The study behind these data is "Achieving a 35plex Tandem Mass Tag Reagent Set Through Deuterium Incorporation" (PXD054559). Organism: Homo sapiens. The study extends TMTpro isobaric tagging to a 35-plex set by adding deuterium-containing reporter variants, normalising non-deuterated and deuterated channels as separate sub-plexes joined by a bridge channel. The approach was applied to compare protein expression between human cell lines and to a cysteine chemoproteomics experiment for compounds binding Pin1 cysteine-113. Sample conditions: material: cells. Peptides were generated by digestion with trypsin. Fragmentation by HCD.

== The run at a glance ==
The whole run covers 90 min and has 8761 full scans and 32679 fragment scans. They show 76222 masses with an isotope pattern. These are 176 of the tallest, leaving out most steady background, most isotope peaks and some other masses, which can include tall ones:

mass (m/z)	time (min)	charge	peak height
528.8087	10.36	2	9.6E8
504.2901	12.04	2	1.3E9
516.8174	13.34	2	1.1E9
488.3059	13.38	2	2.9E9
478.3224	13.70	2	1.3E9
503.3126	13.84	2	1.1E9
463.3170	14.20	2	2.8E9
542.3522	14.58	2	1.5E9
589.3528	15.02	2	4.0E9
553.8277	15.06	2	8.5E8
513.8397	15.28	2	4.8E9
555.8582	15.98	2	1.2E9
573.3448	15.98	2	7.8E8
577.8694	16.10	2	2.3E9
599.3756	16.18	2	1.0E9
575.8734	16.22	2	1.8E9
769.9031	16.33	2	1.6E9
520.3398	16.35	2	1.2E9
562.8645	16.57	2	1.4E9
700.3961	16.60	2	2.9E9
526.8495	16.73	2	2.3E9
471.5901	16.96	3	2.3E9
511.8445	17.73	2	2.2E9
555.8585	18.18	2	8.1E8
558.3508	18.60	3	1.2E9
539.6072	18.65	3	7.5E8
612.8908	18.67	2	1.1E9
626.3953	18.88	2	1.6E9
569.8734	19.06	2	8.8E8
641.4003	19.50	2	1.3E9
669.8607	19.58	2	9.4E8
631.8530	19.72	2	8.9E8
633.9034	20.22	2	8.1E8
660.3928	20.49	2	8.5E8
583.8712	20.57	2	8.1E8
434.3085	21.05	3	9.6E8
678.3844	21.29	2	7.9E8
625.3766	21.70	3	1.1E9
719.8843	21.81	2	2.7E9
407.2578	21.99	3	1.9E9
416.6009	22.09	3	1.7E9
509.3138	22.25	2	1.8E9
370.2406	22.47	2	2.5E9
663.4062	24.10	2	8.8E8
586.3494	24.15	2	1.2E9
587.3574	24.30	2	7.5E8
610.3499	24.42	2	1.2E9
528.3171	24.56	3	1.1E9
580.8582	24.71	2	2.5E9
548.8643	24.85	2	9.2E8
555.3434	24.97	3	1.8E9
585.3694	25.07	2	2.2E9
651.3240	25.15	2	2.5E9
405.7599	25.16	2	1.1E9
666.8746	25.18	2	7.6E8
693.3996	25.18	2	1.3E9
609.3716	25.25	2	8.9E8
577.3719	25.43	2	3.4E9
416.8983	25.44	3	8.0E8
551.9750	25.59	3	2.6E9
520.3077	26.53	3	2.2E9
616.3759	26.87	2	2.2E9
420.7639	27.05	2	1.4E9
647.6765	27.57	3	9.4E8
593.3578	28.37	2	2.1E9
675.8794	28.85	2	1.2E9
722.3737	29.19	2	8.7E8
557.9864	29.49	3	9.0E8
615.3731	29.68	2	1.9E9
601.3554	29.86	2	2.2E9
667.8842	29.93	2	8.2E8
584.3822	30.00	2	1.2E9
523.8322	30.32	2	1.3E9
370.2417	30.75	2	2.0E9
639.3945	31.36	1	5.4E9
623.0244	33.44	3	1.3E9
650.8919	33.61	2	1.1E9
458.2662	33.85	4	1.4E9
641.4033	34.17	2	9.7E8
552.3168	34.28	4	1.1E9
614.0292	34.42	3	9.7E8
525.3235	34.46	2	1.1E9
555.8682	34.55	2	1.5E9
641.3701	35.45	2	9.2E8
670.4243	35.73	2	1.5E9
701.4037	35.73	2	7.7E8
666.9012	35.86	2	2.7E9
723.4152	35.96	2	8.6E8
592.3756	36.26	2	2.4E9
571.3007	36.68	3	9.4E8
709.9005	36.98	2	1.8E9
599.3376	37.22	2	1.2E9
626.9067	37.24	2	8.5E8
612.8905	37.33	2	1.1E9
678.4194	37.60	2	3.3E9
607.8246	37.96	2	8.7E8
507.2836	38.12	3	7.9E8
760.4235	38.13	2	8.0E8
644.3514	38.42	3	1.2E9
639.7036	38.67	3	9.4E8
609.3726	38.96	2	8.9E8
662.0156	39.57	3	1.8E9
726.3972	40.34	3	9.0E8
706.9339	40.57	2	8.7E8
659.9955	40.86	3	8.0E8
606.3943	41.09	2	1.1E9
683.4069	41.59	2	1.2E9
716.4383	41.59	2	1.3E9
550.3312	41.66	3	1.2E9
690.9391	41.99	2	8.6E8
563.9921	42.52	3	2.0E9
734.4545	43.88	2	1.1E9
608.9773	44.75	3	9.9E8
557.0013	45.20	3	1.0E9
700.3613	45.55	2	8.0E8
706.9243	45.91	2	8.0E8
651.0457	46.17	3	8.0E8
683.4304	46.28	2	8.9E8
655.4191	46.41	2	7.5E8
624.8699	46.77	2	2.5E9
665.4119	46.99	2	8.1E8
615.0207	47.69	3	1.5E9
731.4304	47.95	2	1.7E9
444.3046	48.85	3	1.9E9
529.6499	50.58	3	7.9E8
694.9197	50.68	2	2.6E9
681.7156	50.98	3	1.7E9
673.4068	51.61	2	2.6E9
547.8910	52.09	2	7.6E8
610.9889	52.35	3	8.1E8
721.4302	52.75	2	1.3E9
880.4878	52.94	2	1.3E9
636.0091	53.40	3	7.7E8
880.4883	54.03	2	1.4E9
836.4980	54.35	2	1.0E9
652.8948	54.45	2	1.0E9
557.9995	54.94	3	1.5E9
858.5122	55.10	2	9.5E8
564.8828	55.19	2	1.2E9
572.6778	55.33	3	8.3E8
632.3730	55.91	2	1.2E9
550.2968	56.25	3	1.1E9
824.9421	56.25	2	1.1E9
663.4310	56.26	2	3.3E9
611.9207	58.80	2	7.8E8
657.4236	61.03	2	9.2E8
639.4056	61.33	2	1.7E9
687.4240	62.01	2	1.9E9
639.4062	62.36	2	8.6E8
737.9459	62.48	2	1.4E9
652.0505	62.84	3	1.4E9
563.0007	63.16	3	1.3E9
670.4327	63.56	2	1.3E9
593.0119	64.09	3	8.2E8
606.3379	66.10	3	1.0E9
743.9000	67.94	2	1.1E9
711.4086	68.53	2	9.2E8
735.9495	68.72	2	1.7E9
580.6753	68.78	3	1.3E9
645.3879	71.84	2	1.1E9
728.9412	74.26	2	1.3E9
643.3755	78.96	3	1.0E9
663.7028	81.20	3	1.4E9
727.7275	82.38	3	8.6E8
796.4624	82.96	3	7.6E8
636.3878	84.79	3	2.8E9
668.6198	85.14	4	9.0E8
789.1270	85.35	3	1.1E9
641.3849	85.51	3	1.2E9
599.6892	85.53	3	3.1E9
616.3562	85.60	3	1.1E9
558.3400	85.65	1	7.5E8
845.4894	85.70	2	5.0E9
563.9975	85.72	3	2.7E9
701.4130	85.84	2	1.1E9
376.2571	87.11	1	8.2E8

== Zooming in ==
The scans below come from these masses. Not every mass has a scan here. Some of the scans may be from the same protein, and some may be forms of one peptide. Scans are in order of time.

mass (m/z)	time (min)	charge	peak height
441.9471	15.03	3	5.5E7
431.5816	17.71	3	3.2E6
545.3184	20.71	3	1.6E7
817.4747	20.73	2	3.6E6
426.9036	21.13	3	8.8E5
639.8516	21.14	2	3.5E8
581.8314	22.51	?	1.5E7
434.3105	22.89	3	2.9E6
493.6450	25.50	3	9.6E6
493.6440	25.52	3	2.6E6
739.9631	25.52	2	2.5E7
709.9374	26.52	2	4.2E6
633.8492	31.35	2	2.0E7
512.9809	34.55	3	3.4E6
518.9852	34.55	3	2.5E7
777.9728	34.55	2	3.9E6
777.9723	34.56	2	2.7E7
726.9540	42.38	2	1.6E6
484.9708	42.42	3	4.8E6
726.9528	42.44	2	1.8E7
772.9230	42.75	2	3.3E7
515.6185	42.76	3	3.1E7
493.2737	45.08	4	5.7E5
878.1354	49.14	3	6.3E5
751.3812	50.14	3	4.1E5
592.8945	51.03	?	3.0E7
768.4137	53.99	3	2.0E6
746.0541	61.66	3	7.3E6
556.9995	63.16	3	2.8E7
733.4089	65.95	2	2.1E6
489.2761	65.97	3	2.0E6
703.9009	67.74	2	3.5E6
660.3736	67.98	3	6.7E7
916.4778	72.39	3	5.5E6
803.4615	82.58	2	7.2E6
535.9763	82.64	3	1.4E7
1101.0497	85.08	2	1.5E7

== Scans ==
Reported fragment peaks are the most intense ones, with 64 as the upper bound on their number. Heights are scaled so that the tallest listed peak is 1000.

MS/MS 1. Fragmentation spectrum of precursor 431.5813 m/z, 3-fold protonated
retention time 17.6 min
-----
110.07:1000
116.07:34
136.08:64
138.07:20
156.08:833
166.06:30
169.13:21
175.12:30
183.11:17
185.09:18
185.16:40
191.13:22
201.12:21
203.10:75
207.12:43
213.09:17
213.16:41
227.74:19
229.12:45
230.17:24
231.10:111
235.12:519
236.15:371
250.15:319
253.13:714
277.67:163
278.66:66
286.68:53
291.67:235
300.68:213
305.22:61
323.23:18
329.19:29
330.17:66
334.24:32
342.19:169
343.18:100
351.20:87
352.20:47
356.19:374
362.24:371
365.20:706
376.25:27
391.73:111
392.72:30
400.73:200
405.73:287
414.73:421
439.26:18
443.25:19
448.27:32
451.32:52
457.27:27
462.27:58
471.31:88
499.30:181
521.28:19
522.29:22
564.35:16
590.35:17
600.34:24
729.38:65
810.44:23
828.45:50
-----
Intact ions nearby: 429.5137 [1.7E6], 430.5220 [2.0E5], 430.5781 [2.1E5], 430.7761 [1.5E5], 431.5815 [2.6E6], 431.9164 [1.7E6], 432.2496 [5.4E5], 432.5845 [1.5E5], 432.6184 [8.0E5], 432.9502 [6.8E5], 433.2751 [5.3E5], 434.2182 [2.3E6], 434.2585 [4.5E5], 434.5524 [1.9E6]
Labelled peaks:
mz,ion
110.07,Imm-H
138.07,y1-H2O+
156.08,y1+
185.16,internal VI-CO
201.12,internal EV-CO
203.10,internal TE-CO
213.09,internal TE-H2O
213.16,internal VI
229.12,internal EV
231.10,internal TE
235.12,y2-H2O+
250.15,b2++
253.13,y2+
291.67,b3-H2O++
300.68,b3++
305.22,whole tag
330.17,internal TEV
334.24,a1+
352.20,y3+
356.19,b4-H2O++
362.24,b1+
365.20,b4++
405.73,b5-H2O++
414.73,b5++
443.25,internal TEVI
462.27,b6-H2O++
471.31,a2+
499.30,b2+
564.35,y5+
600.34,b3+
729.38,b4+
810.44,b5-H2O+
828.45,b5+
Proposed sequence: (+304.21)-GHTEVIVPH
Estimated confidence: 99%
Could also be: none
From: Ubiquitin-like modifier-activating enzyme 6 (UBA6, A0AVT1)

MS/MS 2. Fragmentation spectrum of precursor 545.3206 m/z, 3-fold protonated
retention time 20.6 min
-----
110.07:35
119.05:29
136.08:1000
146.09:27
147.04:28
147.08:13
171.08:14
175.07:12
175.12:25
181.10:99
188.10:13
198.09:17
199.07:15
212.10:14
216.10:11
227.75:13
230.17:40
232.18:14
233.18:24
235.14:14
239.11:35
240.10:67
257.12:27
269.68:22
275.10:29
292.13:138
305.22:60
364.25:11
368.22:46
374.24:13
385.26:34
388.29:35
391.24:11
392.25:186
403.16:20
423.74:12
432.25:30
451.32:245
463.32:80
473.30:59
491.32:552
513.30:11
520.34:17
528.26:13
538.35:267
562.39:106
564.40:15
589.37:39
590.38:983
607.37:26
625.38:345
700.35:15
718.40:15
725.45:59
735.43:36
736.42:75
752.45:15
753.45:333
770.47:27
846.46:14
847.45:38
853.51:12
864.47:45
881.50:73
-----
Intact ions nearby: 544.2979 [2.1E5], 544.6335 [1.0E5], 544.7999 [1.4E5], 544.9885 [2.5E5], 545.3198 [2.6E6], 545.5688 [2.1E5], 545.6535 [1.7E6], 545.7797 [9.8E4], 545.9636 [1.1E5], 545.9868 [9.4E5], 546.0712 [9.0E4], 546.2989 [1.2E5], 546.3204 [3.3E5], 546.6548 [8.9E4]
Labelled peaks:
mz,ion
136.08,Imm-Y
147.08,internal SS-CO
175.07,internal SS
188.10,internal QS-CO
198.09,internal QS-H2O
216.10,internal QS
257.12,internal QQ
269.68,y2++
292.13,internal YQ
305.22,whole tag
364.25,a1+
368.22,y4-H2O++
392.25,b1+
432.25,y5-H2O++
451.32,y1+
463.32,a2+
473.30,b2-H2O+
491.32,b2+
520.34,y2-H2O+
538.35,y2+
562.39,a3+
590.38,b3+
607.37,y3-H2O+
625.38,y3+
725.45,a4+
735.43,b4-H2O+
736.42,y4-NH3+
753.45,b4+
853.51,a5+
864.47,b5-NH3+
881.50,b5+
Proposed sequence: (+304.21)-SVVYQQSSK(+304.21)
Estimated confidence: 99%
Could also be: none
From: Ubiquitin carboxyl-terminal hydrolase 10 (USP10, Q14694)

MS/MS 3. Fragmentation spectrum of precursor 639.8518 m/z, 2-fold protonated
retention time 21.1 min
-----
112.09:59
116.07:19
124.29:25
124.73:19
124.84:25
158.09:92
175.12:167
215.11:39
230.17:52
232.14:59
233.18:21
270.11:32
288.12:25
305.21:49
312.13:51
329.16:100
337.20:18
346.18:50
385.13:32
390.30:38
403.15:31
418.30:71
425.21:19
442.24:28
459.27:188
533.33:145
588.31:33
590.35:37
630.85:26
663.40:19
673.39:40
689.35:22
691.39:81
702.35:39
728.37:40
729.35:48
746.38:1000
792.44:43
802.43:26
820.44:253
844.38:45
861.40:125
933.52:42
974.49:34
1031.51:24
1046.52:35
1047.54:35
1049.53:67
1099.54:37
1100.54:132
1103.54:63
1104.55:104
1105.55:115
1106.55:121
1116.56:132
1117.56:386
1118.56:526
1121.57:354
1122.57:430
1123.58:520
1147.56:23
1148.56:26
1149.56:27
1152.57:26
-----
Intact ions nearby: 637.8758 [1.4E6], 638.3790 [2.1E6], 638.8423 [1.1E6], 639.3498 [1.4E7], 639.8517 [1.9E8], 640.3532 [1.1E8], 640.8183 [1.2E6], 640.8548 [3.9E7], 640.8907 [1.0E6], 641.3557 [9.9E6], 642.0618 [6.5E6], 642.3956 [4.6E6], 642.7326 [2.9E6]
Labelled peaks:
mz,ion
112.09,Imm-R-NH3
158.09,y1-NH3+
175.12,y1+
215.11,y2-NH3+
232.14,y2+
270.11,internal GTE-H2O
288.12,internal GTE
305.21,whole tag
329.16,y3-NH3+
346.18,y3+
390.30,a1+
403.15,internal DGTE
418.30,b1+
442.24,y4-NH3+
459.27,y4+
533.33,b2+
588.31,y5+
590.35,b3+
630.85,parent-H2O++
663.40,a4+
673.39,b4-H2O+
689.35,y6+
691.39,b4+
728.37,y7-H2O+
729.35,y7-NH3+
746.38,y7+
792.44,a5+
802.43,b5-H2O+
820.44,b5+
844.38,y8-NH3+
861.40,y8+
933.52,b6+
Proposed sequence: (+304.21)-LDGTEINGR
Estimated confidence: 99%
Could also be: none
From: Serine/arginine-rich splicing factor 6 (SRSF6, Q13247)

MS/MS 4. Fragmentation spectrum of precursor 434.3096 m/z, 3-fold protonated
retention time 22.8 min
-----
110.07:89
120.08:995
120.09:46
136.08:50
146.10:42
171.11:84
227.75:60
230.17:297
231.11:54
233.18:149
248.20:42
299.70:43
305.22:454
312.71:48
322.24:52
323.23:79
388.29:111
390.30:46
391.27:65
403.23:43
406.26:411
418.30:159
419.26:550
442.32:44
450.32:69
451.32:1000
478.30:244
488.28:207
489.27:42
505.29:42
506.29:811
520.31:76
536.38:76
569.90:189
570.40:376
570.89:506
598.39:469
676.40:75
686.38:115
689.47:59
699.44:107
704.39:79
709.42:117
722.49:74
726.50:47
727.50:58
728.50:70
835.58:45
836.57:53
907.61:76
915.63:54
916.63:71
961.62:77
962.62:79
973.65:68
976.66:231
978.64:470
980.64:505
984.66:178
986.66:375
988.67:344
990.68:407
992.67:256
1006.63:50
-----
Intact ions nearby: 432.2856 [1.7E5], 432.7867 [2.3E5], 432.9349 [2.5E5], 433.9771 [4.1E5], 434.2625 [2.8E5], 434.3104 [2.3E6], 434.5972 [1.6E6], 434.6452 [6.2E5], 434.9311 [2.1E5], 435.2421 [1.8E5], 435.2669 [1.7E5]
Labelled peaks: none made
Proposed sequence: unidentified

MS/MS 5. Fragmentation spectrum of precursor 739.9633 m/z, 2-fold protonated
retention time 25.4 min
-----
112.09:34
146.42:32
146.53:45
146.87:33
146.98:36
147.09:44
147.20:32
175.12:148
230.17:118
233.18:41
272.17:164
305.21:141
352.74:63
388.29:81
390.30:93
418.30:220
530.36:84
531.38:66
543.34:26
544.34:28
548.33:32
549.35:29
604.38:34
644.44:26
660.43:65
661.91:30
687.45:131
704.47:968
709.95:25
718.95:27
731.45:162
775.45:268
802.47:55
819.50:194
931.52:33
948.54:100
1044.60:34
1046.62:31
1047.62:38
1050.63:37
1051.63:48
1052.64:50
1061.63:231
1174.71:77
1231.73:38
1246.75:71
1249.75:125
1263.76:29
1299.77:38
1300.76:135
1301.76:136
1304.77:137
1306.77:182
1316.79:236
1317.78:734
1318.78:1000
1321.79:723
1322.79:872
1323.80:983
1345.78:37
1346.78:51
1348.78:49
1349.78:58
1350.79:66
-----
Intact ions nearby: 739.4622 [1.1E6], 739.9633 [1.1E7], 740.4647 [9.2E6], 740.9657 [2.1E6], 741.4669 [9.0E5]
Labelled peaks:
mz,ion
112.09,Imm-R-NH3
175.12,y1+
272.17,y2+
305.21,whole tag
390.30,a1+
418.30,b1+
531.38,b2+
604.38,b5++
660.43,b3+
687.45,y3-NH3+
704.47,y3+
731.45,parent-NH3++
775.45,b4+
802.47,y4-NH3+
819.50,y4+
931.52,y5-NH3+
948.54,y5+
1044.60,y6-NH3+
1061.63,y6+
Proposed sequence: (+304.21)-LIEDK(+304.21)PR
Estimated confidence: 99%
Could also be: none
From: Serine/arginine-rich splicing factor 6 (SRSF6, Q13247)

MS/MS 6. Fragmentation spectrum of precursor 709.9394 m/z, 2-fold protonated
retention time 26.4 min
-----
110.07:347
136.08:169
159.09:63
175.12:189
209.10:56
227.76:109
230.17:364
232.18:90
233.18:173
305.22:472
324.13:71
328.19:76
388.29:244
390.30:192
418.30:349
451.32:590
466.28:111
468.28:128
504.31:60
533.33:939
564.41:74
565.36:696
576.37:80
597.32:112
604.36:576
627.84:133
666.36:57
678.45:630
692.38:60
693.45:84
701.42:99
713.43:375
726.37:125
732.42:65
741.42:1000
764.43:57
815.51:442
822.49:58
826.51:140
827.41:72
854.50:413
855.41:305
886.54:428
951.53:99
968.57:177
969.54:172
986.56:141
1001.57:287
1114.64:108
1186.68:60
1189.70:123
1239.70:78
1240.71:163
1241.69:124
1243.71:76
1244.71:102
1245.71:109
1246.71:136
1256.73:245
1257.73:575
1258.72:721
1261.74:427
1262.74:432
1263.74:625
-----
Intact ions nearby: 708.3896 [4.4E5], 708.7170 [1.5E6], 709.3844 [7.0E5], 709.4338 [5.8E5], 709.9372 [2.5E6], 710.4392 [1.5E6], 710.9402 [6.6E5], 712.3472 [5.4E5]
Labelled peaks:
mz,ion
110.07,Imm-H
209.10,internal AH
305.22,whole tag
324.13,internal DAH
390.30,a1+
418.30,b1+
451.32,y1+
533.33,b2+
565.36,y2+
576.37,a3+
604.36,b3+
678.45,y3+
701.42,parent-NH3++
713.43,a4+
741.42,b4+
815.51,y4+
826.51,a5+
854.50,b5+
886.54,y5+
951.53,b6-NH3+
1001.57,y6+
Proposed sequence: (+304.21)-IDAHLNK(+304.21)
Estimated confidence: 90%
Could also be: none
From: Ubiquitin-like modifier-activating enzyme 6 (UBA6, A0AVT1)

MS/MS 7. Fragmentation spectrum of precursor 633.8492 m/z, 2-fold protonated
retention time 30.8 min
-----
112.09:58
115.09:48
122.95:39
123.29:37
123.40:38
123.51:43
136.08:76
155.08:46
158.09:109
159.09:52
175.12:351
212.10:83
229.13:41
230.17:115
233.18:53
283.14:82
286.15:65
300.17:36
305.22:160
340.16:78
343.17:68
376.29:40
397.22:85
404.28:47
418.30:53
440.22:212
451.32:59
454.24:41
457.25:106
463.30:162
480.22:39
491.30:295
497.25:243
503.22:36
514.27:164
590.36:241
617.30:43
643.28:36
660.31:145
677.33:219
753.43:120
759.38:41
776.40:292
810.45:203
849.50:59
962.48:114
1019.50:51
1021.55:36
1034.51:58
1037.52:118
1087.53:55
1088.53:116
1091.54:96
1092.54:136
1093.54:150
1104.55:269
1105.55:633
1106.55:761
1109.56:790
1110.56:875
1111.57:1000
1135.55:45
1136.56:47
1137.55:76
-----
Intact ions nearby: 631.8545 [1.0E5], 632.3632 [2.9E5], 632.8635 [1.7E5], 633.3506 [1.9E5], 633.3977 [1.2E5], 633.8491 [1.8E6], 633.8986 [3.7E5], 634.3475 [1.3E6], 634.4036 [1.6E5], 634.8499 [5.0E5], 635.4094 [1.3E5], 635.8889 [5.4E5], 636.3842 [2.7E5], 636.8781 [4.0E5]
Labelled peaks:
mz,ion
112.09,Imm-R-NH3
136.08,Imm-Y
158.09,y1-NH3+
159.09,Imm-W
175.12,y1+
212.10,internal GPG
229.13,y5++
283.14,internal PGGA
286.15,y3-NH3+
305.22,whole tag
343.17,y4-NH3+
440.22,y5-NH3+
457.25,y5+
463.30,a1+
491.30,b1+
497.25,y6-NH3+
514.27,y6+
590.36,b2+
660.31,y7-NH3+
677.33,y7+
753.43,b3+
759.38,y8-NH3+
776.40,y8+
810.45,b4+
1021.55,b7+
Proposed sequence: (+304.21)-WVYGPGGAR
Estimated confidence: 99%
Could also be: none
From: Dynactin subunit 3 (DCTN3, O75935)

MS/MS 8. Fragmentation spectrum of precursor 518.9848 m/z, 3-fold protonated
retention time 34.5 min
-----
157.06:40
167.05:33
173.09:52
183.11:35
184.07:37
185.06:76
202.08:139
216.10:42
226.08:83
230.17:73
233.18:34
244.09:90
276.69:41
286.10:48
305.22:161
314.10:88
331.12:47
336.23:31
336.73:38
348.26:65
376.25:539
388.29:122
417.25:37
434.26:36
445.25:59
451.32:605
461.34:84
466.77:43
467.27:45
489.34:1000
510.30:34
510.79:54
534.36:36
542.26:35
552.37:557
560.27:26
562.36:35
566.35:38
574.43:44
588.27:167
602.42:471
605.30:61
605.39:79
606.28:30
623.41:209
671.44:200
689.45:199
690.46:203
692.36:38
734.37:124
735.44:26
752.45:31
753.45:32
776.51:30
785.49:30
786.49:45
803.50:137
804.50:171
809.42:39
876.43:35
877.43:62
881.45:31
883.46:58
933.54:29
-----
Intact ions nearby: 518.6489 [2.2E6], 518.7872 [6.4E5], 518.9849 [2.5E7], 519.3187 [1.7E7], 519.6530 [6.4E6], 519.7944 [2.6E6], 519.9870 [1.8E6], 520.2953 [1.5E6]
Labelled peaks:
mz,ion
173.09,internal AT
184.07,internal SN-H2O
202.08,internal SN
216.10,internal NE-CO
226.08,internal NE-H2O
244.09,internal NE
276.69,y2++
305.22,whole tag
331.12,internal SNE
348.26,a1+
376.25,b1+
451.32,y1+
461.34,a2+
489.34,b2+
534.36,y2-H2O+
552.37,y2+
574.43,a3+
602.42,b3+
605.39,y3-H2O+
623.41,y3+
671.44,b4-H2O+
689.45,b4+
752.45,y4+
785.49,b5-H2O+
803.50,b5+
Proposed sequence: (+304.21)-AILSNEATK(+304.21)
Estimated confidence: 99%
Could also be: none
From: Ubiquitin-like modifier-activating enzyme 6 (UBA6, A0AVT1)

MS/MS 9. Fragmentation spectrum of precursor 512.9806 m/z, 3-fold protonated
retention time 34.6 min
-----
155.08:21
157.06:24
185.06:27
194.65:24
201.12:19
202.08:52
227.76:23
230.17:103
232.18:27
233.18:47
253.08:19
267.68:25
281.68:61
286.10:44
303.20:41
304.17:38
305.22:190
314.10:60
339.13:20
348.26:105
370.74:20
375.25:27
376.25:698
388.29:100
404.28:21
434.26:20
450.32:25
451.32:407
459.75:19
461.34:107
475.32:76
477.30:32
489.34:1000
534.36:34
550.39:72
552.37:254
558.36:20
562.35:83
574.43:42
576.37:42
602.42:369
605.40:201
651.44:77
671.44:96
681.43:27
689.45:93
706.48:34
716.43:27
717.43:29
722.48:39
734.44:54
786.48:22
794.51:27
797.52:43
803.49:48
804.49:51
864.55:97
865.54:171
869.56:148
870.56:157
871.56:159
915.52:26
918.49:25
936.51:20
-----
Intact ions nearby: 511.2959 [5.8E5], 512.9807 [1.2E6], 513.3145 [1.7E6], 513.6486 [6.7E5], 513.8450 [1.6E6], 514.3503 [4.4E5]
Labelled peaks:
mz,ion
155.08,internal AT(-18.01)
201.12,internal LS
202.08,internal SN
267.68,y2++
303.20,y3++
305.22,whole tag
348.26,a1+
376.25,b1+
451.32,y1+
459.75,y6-NH3++
461.34,a2+
489.34,b2+
534.36,y2+
574.43,a3+
602.42,b3+
605.40,y3+
671.44,b4-H2O+
689.45,b4+
716.43,y4-H2O+
734.44,y4+
803.49,b5+
915.52,b6-NH3+
918.49,y6-NH3+
Proposed sequence: (+304.21)-AILSNEAT(-18.01)K(+304.21)
Estimated confidence: 45%
Could also be: (+304.21)-AILSNE(-18.01)ATK(+304.21), probability 5%; something else, probability 50%
From: Ubiquitin-like modifier-activating enzyme 6 (UBA6, A0AVT1), if the peptide is right

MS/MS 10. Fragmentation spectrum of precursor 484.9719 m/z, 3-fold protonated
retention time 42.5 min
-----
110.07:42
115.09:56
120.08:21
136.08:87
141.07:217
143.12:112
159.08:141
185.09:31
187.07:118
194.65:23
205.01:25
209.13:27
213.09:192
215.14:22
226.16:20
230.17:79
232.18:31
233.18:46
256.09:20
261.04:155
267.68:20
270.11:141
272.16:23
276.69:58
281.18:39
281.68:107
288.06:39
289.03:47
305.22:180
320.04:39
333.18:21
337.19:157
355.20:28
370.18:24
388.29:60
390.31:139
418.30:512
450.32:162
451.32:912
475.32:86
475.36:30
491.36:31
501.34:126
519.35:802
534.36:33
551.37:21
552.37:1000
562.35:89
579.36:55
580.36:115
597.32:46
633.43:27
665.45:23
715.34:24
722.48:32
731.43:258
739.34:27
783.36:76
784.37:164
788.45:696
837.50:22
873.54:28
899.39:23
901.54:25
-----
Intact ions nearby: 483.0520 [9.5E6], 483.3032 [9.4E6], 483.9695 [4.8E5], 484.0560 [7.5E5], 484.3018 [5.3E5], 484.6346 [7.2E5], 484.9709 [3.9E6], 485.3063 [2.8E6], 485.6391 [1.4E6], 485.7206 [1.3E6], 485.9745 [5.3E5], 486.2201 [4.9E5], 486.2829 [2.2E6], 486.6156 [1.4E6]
Labelled peaks:
mz,ion
185.09,internal PD-CO
213.09,internal PD
215.14,internal IT
226.16,y1++
267.68,y2-H2O++
270.11,internal PDG
276.69,y2++
305.22,whole tag
390.31,a1+
418.30,b1+
451.32,y1+
491.36,a2+
501.34,b2-H2O+
519.35,b2+
534.36,y2-H2O+
552.37,y2+
665.45,y3+
722.48,y4+
731.43,b4+
788.45,b5+
837.50,y5+
873.54,a6+
901.54,b6+
Proposed sequence: (+304.21)-ITPDGITK(+304.21)
Estimated confidence: 90%
Could also be: none
From: Ubiquitin carboxyl-terminal hydrolase 10 (USP10, Q14694)

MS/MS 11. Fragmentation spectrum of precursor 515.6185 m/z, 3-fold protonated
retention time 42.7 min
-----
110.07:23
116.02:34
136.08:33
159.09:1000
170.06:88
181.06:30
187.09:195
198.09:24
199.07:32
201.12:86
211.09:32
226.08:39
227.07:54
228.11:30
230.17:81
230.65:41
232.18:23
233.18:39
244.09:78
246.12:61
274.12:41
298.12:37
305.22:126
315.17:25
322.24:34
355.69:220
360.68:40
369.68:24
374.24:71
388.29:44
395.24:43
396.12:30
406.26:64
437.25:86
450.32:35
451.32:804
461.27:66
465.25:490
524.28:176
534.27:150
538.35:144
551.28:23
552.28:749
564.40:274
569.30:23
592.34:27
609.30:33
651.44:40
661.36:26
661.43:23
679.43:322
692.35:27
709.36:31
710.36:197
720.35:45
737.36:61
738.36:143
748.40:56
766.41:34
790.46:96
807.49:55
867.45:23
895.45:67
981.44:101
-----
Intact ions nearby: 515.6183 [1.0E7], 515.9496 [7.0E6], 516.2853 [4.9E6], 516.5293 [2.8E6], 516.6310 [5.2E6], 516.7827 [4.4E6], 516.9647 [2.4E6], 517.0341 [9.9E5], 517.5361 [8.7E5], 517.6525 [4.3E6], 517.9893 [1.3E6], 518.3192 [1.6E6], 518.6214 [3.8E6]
Labelled peaks:
mz,ion
159.09,Imm-W
244.09,internal QD
246.12,internal SW-CO
274.12,internal SW
305.22,whole tag
395.24,y4-H2O++
437.25,a1+
451.32,y1+
465.25,b1+
524.28,a2+
534.27,b2-H2O+
552.28,b2+
564.40,y2+
661.43,y3-H2O+
679.43,y3+
710.36,a3+
720.35,b3-H2O+
738.36,b3+
790.46,y4-NH3+
807.49,y4+
981.44,b5+
Proposed sequence: (+304.21)-C(+57.02)SWQDLK(+304.21)
Estimated confidence: 99%
Could also be: none
From: Serine/arginine-rich splicing factor 6 (SRSF6, Q13247) (or a close relative)

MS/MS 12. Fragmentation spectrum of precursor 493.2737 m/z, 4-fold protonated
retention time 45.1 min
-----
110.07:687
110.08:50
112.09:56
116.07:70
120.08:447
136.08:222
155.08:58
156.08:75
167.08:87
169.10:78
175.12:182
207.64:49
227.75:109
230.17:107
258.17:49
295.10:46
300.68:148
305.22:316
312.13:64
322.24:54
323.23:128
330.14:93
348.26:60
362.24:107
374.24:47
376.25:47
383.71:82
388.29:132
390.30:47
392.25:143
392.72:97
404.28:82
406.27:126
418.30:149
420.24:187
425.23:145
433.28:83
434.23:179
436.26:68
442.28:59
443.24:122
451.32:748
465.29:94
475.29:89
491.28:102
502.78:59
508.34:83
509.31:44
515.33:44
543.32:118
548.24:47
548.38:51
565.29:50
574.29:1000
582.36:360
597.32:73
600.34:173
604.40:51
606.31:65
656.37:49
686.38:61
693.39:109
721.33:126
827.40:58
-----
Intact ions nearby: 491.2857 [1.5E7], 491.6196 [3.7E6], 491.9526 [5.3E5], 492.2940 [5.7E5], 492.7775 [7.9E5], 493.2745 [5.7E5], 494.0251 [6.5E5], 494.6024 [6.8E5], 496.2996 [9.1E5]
Labelled peaks:
mz,ion
110.07,Imm-H
120.08,Imm-F
155.08,internal GP
300.68,b3++
305.22,whole tag
383.71,b5-H2O++
392.72,b5++
406.27,b1+
434.23,b6-H2O++
443.24,b6++
451.32,y1+
515.33,a2+
543.32,b2+
548.24,internal PSTFD
565.29,b8-H2O++
574.29,b8++
582.36,y2+
600.34,b3+
693.39,y3-NH3+
Proposed sequence: (+304.21)-THGPSTFDLQMK(+304.21)
Estimated confidence: 99%
Could also be: none
From: Zinc finger CCCH domain-containing protein 7B (ZC3H7B, Q9UGR2)

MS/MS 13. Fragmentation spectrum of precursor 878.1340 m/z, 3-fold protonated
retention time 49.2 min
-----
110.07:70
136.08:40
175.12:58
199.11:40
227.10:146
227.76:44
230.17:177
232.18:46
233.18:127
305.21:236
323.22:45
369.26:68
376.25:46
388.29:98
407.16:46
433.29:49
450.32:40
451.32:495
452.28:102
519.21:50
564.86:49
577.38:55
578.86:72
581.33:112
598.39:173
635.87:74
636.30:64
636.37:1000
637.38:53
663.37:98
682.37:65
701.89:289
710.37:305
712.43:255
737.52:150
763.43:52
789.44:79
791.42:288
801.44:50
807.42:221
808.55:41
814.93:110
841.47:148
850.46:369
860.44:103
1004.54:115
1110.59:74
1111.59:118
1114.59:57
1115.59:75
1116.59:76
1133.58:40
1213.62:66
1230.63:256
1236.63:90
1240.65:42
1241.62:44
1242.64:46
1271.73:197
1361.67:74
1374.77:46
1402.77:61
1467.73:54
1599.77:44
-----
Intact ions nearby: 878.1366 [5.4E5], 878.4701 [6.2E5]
Labelled peaks:
mz,ion
136.08,Imm-Y
199.11,internal PE-CO
227.10,internal PE
305.21,whole tag
369.26,b1++
407.16,internal YQD
433.29,b3++
451.32,y1+
519.21,internal PEYE
578.86,b5++
598.39,y2+
636.37,b6++
701.89,b7++
712.43,y3+
737.52,b1+
808.55,b2+
814.93,b9++
841.47,y4+
1004.54,y5+
1133.58,y6+
1213.62,y7-NH3+
1230.63,y7+
1271.73,b6+
1361.67,y8+
1374.77,a7+
1402.77,b7+
Proposed sequence: (+304.21)-K(+304.21)AGYQDMPEYENFK(+304.21)
Estimated confidence: 99%
Could also be: none
From: Protein transport protein Sec23B (SEC23B, Q15437)

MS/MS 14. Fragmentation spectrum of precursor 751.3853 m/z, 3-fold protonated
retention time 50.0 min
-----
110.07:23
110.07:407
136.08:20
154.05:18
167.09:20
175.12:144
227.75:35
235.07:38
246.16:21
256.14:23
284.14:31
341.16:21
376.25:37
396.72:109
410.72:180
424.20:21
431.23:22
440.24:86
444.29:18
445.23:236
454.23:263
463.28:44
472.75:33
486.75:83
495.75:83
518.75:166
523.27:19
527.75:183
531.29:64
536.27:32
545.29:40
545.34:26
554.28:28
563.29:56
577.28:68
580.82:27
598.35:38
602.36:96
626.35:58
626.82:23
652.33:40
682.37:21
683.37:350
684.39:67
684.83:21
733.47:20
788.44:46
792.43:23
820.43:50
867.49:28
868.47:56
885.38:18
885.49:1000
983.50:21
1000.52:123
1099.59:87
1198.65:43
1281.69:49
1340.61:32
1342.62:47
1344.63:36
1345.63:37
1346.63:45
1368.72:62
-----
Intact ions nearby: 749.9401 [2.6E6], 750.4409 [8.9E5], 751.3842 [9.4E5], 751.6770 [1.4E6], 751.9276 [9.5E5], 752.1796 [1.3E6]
Labelled peaks:
mz,ion
110.07,Imm-H
136.08,Imm-Y
175.12,y1+
235.07,internal SM(+15.99)
246.16,y2+
256.14,internal PW-CO
284.14,internal PW
341.16,internal PWG
376.25,b1+
410.72,b5++
444.29,y4+
445.23,b6-H2O++
454.23,b6++
463.28,b2+
518.75,b7-H2O++
527.75,b7++
545.34,y5+
577.28,b8++
598.35,a3+
602.36,y6+
626.35,b3+
626.82,b9++
683.37,b4+
788.44,y7+
792.43,a5+
820.43,b5+
867.49,y8-H2O+
868.47,y8-NH3+
885.49,y8+
983.50,y9-NH3+
1000.52,y9+
1099.59,y10+
1198.65,y11+
1281.69,y12-CH4SO+
1368.72,y13-CH4SO+
Proposed sequence: (+304.21)-ASYGHSM(+15.99)VVDPWGTVVAR
Estimated confidence: 99%
Could also be: none
From: Deaminated glutathione amidase (NIT1, Q86X76)

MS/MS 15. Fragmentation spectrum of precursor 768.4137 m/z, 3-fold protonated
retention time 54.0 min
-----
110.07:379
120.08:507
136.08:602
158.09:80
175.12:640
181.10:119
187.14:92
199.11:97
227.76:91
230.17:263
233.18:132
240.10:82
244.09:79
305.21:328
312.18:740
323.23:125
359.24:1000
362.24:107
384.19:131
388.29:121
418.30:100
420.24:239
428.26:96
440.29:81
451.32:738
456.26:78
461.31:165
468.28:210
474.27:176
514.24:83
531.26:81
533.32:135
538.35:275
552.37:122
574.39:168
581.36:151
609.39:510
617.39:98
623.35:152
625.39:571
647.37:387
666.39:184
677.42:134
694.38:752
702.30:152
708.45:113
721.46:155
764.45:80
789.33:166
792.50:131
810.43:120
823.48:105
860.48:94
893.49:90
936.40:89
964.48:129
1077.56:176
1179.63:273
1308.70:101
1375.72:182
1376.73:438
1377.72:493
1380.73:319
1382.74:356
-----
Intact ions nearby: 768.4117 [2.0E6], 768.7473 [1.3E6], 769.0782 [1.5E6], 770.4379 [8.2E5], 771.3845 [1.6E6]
Labelled peaks:
mz,ion
120.08,Imm-F
305.21,whole tag
384.19,internal PTAN
451.32,y1+
531.26,internal PTANF
552.37,y2+
609.39,y3+
623.35,b3+
666.39,a4+
694.38,b4+
708.45,y4+
823.48,y5+
1077.56,b8+
Proposed sequence: (+304.21)-FNGAPTANFQQDVGTK(+304.21)
Estimated confidence: 99%
Could also be: none
From: Beta-galactoside alpha-2,6-sialyltransferase 1 (ST6GAL1, P15907)

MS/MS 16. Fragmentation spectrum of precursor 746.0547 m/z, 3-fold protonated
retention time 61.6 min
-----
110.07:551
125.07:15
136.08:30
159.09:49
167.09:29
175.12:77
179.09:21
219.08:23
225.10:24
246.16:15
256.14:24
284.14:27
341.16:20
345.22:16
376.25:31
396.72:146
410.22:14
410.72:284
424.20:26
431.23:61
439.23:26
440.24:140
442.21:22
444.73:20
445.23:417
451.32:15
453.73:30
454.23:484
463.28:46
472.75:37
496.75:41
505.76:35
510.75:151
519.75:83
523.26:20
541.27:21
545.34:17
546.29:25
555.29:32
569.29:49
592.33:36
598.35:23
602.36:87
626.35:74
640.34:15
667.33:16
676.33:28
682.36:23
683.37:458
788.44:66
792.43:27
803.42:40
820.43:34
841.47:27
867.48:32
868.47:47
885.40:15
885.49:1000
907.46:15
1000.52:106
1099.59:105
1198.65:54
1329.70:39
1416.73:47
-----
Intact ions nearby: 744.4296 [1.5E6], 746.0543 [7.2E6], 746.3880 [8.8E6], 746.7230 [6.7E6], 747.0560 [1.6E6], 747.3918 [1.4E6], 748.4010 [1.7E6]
Compared with scan 14, this peptide measures about 15.99 Da lighter. Recurring here: scan 14's y2+, y5+, y6+, y7+, y8+, y9+, y10+ and y11+. Shifted by that mass, divided by the ion's charge: that scan's b7++ to 519.75, b8++ to 569.29.
Labelled peaks:
mz,ion
110.07,Imm-H
136.08,Imm-Y
159.09,Imm-W
175.12,y1+
219.08,internal SM
225.10,internal HS
246.16,y2+
256.14,internal PW-CO
284.14,internal PW
341.16,internal PWG
345.22,y3+
376.25,b1+
410.72,b5++
442.21,internal PWGT
445.23,b6-H2O++
454.23,b6++
463.28,b2+
510.75,b7-H2O++
519.75,b7++
541.27,internal PWGTV
545.34,y5+
569.29,b8++
598.35,a3+
602.36,y6+
626.35,b3+
640.34,internal PWGTVV
667.33,b10-H2O++
676.33,b10++
683.37,b4+
788.44,y7+
792.43,a5+
820.43,b5+
867.48,y8-H2O+
868.47,y8-NH3+
885.49,y8+
907.46,b6+
1000.52,y9+
1099.59,y10+
1198.65,y11+
1329.70,y12+
1416.73,y13+
Proposed sequence: (+304.21)-ASYGHSMVVDPWGTVVAR
Estimated confidence: 99%
Could also be: none
From: Deaminated glutathione amidase (NIT1, Q86X76)

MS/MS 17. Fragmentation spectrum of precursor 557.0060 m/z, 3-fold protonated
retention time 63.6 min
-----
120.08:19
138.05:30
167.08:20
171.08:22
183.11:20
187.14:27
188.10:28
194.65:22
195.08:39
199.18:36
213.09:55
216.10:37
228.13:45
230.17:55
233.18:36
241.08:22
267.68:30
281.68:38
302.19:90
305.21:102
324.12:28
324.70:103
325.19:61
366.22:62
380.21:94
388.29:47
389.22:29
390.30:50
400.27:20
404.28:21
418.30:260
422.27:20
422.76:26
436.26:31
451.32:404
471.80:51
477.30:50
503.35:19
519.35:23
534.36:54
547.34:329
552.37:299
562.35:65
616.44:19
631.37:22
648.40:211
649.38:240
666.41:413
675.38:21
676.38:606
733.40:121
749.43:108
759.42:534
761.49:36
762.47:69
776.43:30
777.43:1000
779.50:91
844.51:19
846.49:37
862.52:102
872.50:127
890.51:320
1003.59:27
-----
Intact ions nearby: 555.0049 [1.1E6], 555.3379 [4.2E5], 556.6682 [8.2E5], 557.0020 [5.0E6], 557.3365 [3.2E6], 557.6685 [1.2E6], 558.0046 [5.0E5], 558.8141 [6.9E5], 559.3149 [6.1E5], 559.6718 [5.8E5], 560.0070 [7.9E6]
Labelled peaks:
mz,ion
188.10,internal NT-CO
216.10,internal NT
228.13,internal LN
267.68,y2-H2O++
305.21,whole tag
324.70,y3-H2O++
325.19,y3-NH3++
390.30,a1+
418.30,b1+
451.32,y1+
519.35,a2+
534.36,y2-H2O+
547.34,b2+
552.37,y2+
648.40,y3-H2O+
649.38,y3-NH3+
666.41,y3+
676.38,b3+
749.43,a4+
759.42,b4-H2O+
761.49,y4-H2O+
762.47,y4-NH3+
777.43,b4+
779.50,y4+
862.52,a5+
872.50,b5-H2O+
890.51,b5+
1003.59,b6+
Proposed sequence: (+304.21)-LEETLLNTK(+304.21)
Estimated confidence: 99%
Could also be: none
From: Ephrin type-B receptor 4 (EPHB4, P54760)

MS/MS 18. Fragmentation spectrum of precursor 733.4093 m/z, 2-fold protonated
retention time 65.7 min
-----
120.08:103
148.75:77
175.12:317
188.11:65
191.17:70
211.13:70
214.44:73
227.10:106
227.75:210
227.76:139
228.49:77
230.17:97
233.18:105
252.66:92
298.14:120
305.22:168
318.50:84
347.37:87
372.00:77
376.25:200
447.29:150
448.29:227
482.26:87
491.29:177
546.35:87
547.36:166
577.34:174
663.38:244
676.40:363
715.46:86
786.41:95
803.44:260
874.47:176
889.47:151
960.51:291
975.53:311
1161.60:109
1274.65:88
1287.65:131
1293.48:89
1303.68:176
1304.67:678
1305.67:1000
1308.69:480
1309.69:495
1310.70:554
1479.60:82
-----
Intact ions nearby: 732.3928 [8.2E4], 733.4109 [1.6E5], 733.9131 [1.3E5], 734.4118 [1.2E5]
Labelled peaks:
mz,ion
120.08,Imm-F
175.12,y1+
298.14,internal APE
305.22,whole tag
482.26,internal PEAIA
491.29,b1+
577.34,y5+
663.38,b3+
786.41,y7-NH3+
803.44,y7+
874.47,y8+
889.47,b5+
960.51,b6+
975.53,y9+
Proposed sequence: (+304.21)-WTAPEAIAFR
Estimated confidence: 99%
Could also be: none
From: Ephrin type-B receptor 4 (EPHB4, P54760) (or a close relative)

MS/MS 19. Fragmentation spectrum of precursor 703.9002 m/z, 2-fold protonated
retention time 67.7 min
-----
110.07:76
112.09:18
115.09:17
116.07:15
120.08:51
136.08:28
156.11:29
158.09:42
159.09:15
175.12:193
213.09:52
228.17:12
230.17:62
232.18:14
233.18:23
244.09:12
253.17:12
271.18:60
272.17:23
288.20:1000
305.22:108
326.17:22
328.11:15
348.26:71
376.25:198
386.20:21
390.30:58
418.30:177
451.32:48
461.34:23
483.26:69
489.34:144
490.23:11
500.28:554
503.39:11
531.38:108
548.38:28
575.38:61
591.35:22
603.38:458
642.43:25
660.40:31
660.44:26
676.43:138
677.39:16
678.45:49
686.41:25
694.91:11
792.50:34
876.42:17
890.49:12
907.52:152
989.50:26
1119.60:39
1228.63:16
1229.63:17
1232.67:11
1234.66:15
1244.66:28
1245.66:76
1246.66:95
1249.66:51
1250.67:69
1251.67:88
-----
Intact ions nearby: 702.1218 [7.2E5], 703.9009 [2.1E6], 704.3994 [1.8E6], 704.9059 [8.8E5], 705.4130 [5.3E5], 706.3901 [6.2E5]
Labelled peaks:
mz,ion
112.09,Imm-R-NH3
120.08,Imm-F
158.09,y1-NH3+
175.12,y1+
213.09,internal DP
271.18,y2-NH3+
288.20,y2+
305.22,whole tag
326.17,internal PDL
328.11,internal DPD
386.20,y3-NH3+
390.30,a1+
418.30,b1+
483.26,y4-NH3+
490.23,internal LFND
500.28,y4+
503.39,a2+
531.38,b2+
660.44,b3-H2O+
678.45,b3+
792.50,b4+
876.42,y7+
890.49,b5-NH3+
907.52,b5+
989.50,y8+
1119.60,b7+
1232.67,b8+
Proposed sequence: (+304.21)-LLFNDPDLR
Estimated confidence: 99%
Could also be: none
From: Ribonuclease 3 (DROSHA, Q9NRR4)

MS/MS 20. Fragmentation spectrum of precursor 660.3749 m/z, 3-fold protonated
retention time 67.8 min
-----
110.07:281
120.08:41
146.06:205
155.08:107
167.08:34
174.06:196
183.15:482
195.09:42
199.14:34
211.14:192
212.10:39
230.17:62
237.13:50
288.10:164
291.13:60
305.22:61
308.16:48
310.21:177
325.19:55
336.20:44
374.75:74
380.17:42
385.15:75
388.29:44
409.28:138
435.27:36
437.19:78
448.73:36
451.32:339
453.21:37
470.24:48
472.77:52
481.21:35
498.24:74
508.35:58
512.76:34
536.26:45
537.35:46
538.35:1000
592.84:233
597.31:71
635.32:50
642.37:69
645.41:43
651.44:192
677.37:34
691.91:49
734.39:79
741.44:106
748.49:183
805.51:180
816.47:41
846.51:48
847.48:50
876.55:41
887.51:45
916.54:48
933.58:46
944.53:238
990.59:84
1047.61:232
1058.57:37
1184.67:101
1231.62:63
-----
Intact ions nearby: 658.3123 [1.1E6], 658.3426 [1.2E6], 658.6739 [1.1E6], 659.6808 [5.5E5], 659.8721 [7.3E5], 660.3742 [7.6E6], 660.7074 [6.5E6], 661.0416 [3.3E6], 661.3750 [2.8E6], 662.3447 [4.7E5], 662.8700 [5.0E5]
Labelled peaks:
mz,ion
110.07,Imm-H
146.06,a1+
155.08,internal GP
174.06,b1+
183.15,internal PI-CO
195.09,internal HG
199.14,internal VV
211.14,internal PI
212.10,internal NP
237.13,internal VH
288.10,b2+
305.22,whole tag
310.21,internal PIV
325.19,internal NPI
336.20,internal VVH
374.75,y4++
385.15,b3+
409.28,internal PIVV
435.27,internal VVVH
451.32,y1+
470.24,a4+
481.21,b4-NH3+
498.24,b4+
508.35,internal PIVVV
538.35,y2+
592.84,y10++
597.31,b5+
642.37,y11++
645.41,internal PIVVVH
651.44,y3+
691.91,y12++
741.44,y13++
748.49,y4+
805.51,y5+
846.51,y15++
876.55,y6+
916.54,y7-NH3+
990.59,y8+
1047.61,y9+
1184.67,y10+
1231.62,b13+
Proposed sequence: (+42.01)-MNPIVVVHGGGAGPISK(+304.21)
Estimated confidence: 99%
Could also be: none
From: Isoaspartyl peptidase/L-asparaginase (ASRGL1, Q7L266)

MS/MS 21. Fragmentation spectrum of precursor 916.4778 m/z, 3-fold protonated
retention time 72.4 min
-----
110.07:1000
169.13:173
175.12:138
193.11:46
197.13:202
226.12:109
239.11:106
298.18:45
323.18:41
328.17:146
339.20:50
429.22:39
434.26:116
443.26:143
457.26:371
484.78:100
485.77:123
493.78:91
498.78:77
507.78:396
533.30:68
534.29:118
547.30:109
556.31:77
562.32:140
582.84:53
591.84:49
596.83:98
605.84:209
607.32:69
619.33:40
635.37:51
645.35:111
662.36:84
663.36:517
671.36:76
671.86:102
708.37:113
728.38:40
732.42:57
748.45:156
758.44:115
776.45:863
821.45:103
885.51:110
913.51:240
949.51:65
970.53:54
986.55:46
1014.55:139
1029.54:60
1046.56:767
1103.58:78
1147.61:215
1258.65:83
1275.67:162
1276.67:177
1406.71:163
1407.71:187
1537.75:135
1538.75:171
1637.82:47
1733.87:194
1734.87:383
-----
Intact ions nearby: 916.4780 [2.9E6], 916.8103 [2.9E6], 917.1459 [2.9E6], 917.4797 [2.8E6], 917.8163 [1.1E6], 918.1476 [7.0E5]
Labelled peaks:
mz,ion
110.07,Imm-H
169.13,internal PV-CO
175.12,y1+
197.13,internal PV
226.12,internal PQ
239.11,internal HT
298.18,internal TPV
328.17,internal PVM
339.20,internal PQL
429.22,internal TPVM
434.26,b1+
457.26,b5++
498.78,b6-H2O++
507.78,b6++
547.30,b7-H2O++
556.31,b7++
562.32,b2+
596.83,b8-H2O++
605.84,b8++
607.32,y5+
635.37,a3+
645.35,b3-H2O+
662.36,b9-H2O++
663.36,b3+
671.36,b9++
671.86,b9++ isotope
708.37,y6+
748.45,a4+
758.44,b4-H2O+
776.45,b4+
821.45,y7+
885.51,a5+
913.51,b5+
949.51,y8+
986.55,a6+
1014.55,b6+
1029.54,y9-NH3+
1046.56,y9+
1147.61,y10+
1258.65,y11-NH3+
1275.67,y11+
1276.67,y11+ isotope
1406.71,y12+
1407.71,y12+ isotope
1537.75,y13+
1538.75,y13+ isotope
1733.87,y15+
1734.87,y15+ isotope
Proposed sequence: (+304.21)-EQTLHTPVMMQTPQLTSTIMR
Estimated confidence: 99%
Could also be: none
From: Cohesin subunit SA-2 (STAG2, Q8N3U4)

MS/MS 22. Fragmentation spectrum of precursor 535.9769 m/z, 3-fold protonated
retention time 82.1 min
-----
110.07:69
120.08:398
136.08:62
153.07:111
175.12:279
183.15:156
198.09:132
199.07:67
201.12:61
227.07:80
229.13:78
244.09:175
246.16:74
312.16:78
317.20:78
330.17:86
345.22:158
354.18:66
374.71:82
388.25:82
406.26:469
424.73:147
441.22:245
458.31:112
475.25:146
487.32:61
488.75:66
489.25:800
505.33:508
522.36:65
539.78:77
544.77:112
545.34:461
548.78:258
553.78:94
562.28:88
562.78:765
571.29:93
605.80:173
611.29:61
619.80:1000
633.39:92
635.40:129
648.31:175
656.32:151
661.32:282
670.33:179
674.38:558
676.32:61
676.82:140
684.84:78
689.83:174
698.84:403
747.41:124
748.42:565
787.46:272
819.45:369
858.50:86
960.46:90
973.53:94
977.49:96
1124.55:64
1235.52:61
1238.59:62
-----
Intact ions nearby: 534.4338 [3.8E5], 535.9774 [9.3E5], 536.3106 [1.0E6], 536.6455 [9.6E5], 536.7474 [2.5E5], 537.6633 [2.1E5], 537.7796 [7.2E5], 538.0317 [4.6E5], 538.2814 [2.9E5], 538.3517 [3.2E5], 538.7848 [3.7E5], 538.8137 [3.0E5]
Labelled peaks:
mz,ion
175.12,y1+
229.13,y2-NH3+
246.16,y2+
312.16,internal LES-H2O
330.17,internal LES
345.22,y3+
406.26,b1+
458.31,y4+
487.32,b2-H2O+
505.33,b2+
545.34,y5+
633.39,b3+
674.38,y6+
748.42,b4+
787.46,y7+
819.45,b5+
858.50,y8+
973.53,y9+
Proposed sequence: (+304.21)-TVQDALESLVAR
Estimated confidence: 99%
Could also be: none
From: Ubiquitin carboxyl-terminal hydrolase 10 (USP10, Q14694)

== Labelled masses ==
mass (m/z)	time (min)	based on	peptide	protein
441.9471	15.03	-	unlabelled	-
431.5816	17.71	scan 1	(+304.21)-GHTEVIVPH	UBA6
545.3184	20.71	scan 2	(+304.21)-SVVYQQSSK(+304.21)	USP10
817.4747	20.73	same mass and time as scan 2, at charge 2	(+304.21)-SVVYQQSSK(+304.21)	USP10
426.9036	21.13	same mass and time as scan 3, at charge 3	(+304.21)-LDGTEINGR	SRSF6
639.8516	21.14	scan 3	(+304.21)-LDGTEINGR	SRSF6
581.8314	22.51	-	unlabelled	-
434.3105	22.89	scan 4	unlabelled	-
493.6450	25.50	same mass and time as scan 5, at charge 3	(+304.21)-LIEDK(+304.21)PR	SRSF6
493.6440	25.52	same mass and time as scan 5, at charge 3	(+304.21)-LIEDK(+304.21)PR	SRSF6
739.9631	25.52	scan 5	(+304.21)-LIEDK(+304.21)PR	SRSF6
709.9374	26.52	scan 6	(+304.21)-IDAHLNK(+304.21)	UBA6
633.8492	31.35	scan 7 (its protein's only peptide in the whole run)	(+304.21)-WVYGPGGAR	DCTN3 (rests on one peptide)
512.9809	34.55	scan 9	(+304.21)-AILSNEAT(-18.01)K(+304.21) (only a guess)	UBA6, if the peptide is right
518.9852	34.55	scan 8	(+304.21)-AILSNEATK(+304.21)	UBA6
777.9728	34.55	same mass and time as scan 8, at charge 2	(+304.21)-AILSNEATK(+304.21)	UBA6
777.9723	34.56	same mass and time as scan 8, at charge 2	(+304.21)-AILSNEATK(+304.21)	UBA6
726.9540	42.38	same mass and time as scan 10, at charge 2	(+304.21)-ITPDGITK(+304.21)	USP10
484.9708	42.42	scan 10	(+304.21)-ITPDGITK(+304.21)	USP10
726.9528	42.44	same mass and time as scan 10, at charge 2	(+304.21)-ITPDGITK(+304.21)	USP10
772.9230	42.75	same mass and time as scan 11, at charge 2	(+304.21)-C(+57.02)SWQDLK(+304.21)	SRSF6 (or a close relative)
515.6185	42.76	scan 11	(+304.21)-C(+57.02)SWQDLK(+304.21)	SRSF6 (or a close relative)
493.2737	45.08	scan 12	(+304.21)-THGPSTFDLQMK(+304.21)	ZC3H7B
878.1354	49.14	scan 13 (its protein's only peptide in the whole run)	(+304.21)-K(+304.21)AGYQDMPEYENFK(+304.21)	SEC23B (rests on one peptide)
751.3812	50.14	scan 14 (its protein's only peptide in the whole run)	(+304.21)-ASYGHSM(+15.99)VVDPWGTVVAR	NIT1 (rests on one peptide)
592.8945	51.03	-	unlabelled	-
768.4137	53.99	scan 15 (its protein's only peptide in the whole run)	(+304.21)-FNGAPTANFQQDVGTK(+304.21)	ST6GAL1 (rests on one peptide)
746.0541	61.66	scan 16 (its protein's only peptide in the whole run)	(+304.21)-ASYGHSMVVDPWGTVVAR	NIT1 (rests on one peptide)
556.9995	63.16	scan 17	(+304.21)-LEETLLNTK(+304.21)	EPHB4
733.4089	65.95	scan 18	(+304.21)-WTAPEAIAFR	EPHB4 (or a close relative)
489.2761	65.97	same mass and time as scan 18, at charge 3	(+304.21)-WTAPEAIAFR	EPHB4 (or a close relative)
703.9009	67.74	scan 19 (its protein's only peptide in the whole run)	(+304.21)-LLFNDPDLR	DROSHA (rests on one peptide)
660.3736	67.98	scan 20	(+42.01)-MNPIVVVHGGGAGPISK(+304.21)	ASRGL1
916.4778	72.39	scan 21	(+304.21)-EQTLHTPVMMQTPQLTSTIMR	STAG2
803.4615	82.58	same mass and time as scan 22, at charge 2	(+304.21)-TVQDALESLVAR	USP10
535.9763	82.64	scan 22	(+304.21)-TVQDALESLVAR	USP10
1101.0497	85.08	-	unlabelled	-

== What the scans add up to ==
- Scans 1, 6 and 8: 3 peptides of Ubiquitin-like modifier-activating enzyme 6 (UBA6, A0AVT1). These scans cover residues 538-544, 598-606 and 831-839 of its 1052 residues. Scan 9 may belong here too.
- Scans 2, 10 and 22: 3 peptides of Ubiquitin carboxyl-terminal hydrolase 10 (USP10, Q14694). These scans cover residues 99-106, 612-620 and 642-653 of its 798 residues.
- Scans 3, 5 and 11: 3 peptides of Serine/arginine-rich splicing factor 6 (SRSF6, Q13247). These scans cover residues 121-127, 166-174 and 178-184 of its 344 residues. 1 of the peptides could also come from a close relative.
- Scans 17 and 18: 2 peptides of Ephrin type-B receptor 4 (EPHB4, P54760). These scans cover residues 16-24 and 786-795 of its 987 residues. 1 of the peptides could also come from a close relative.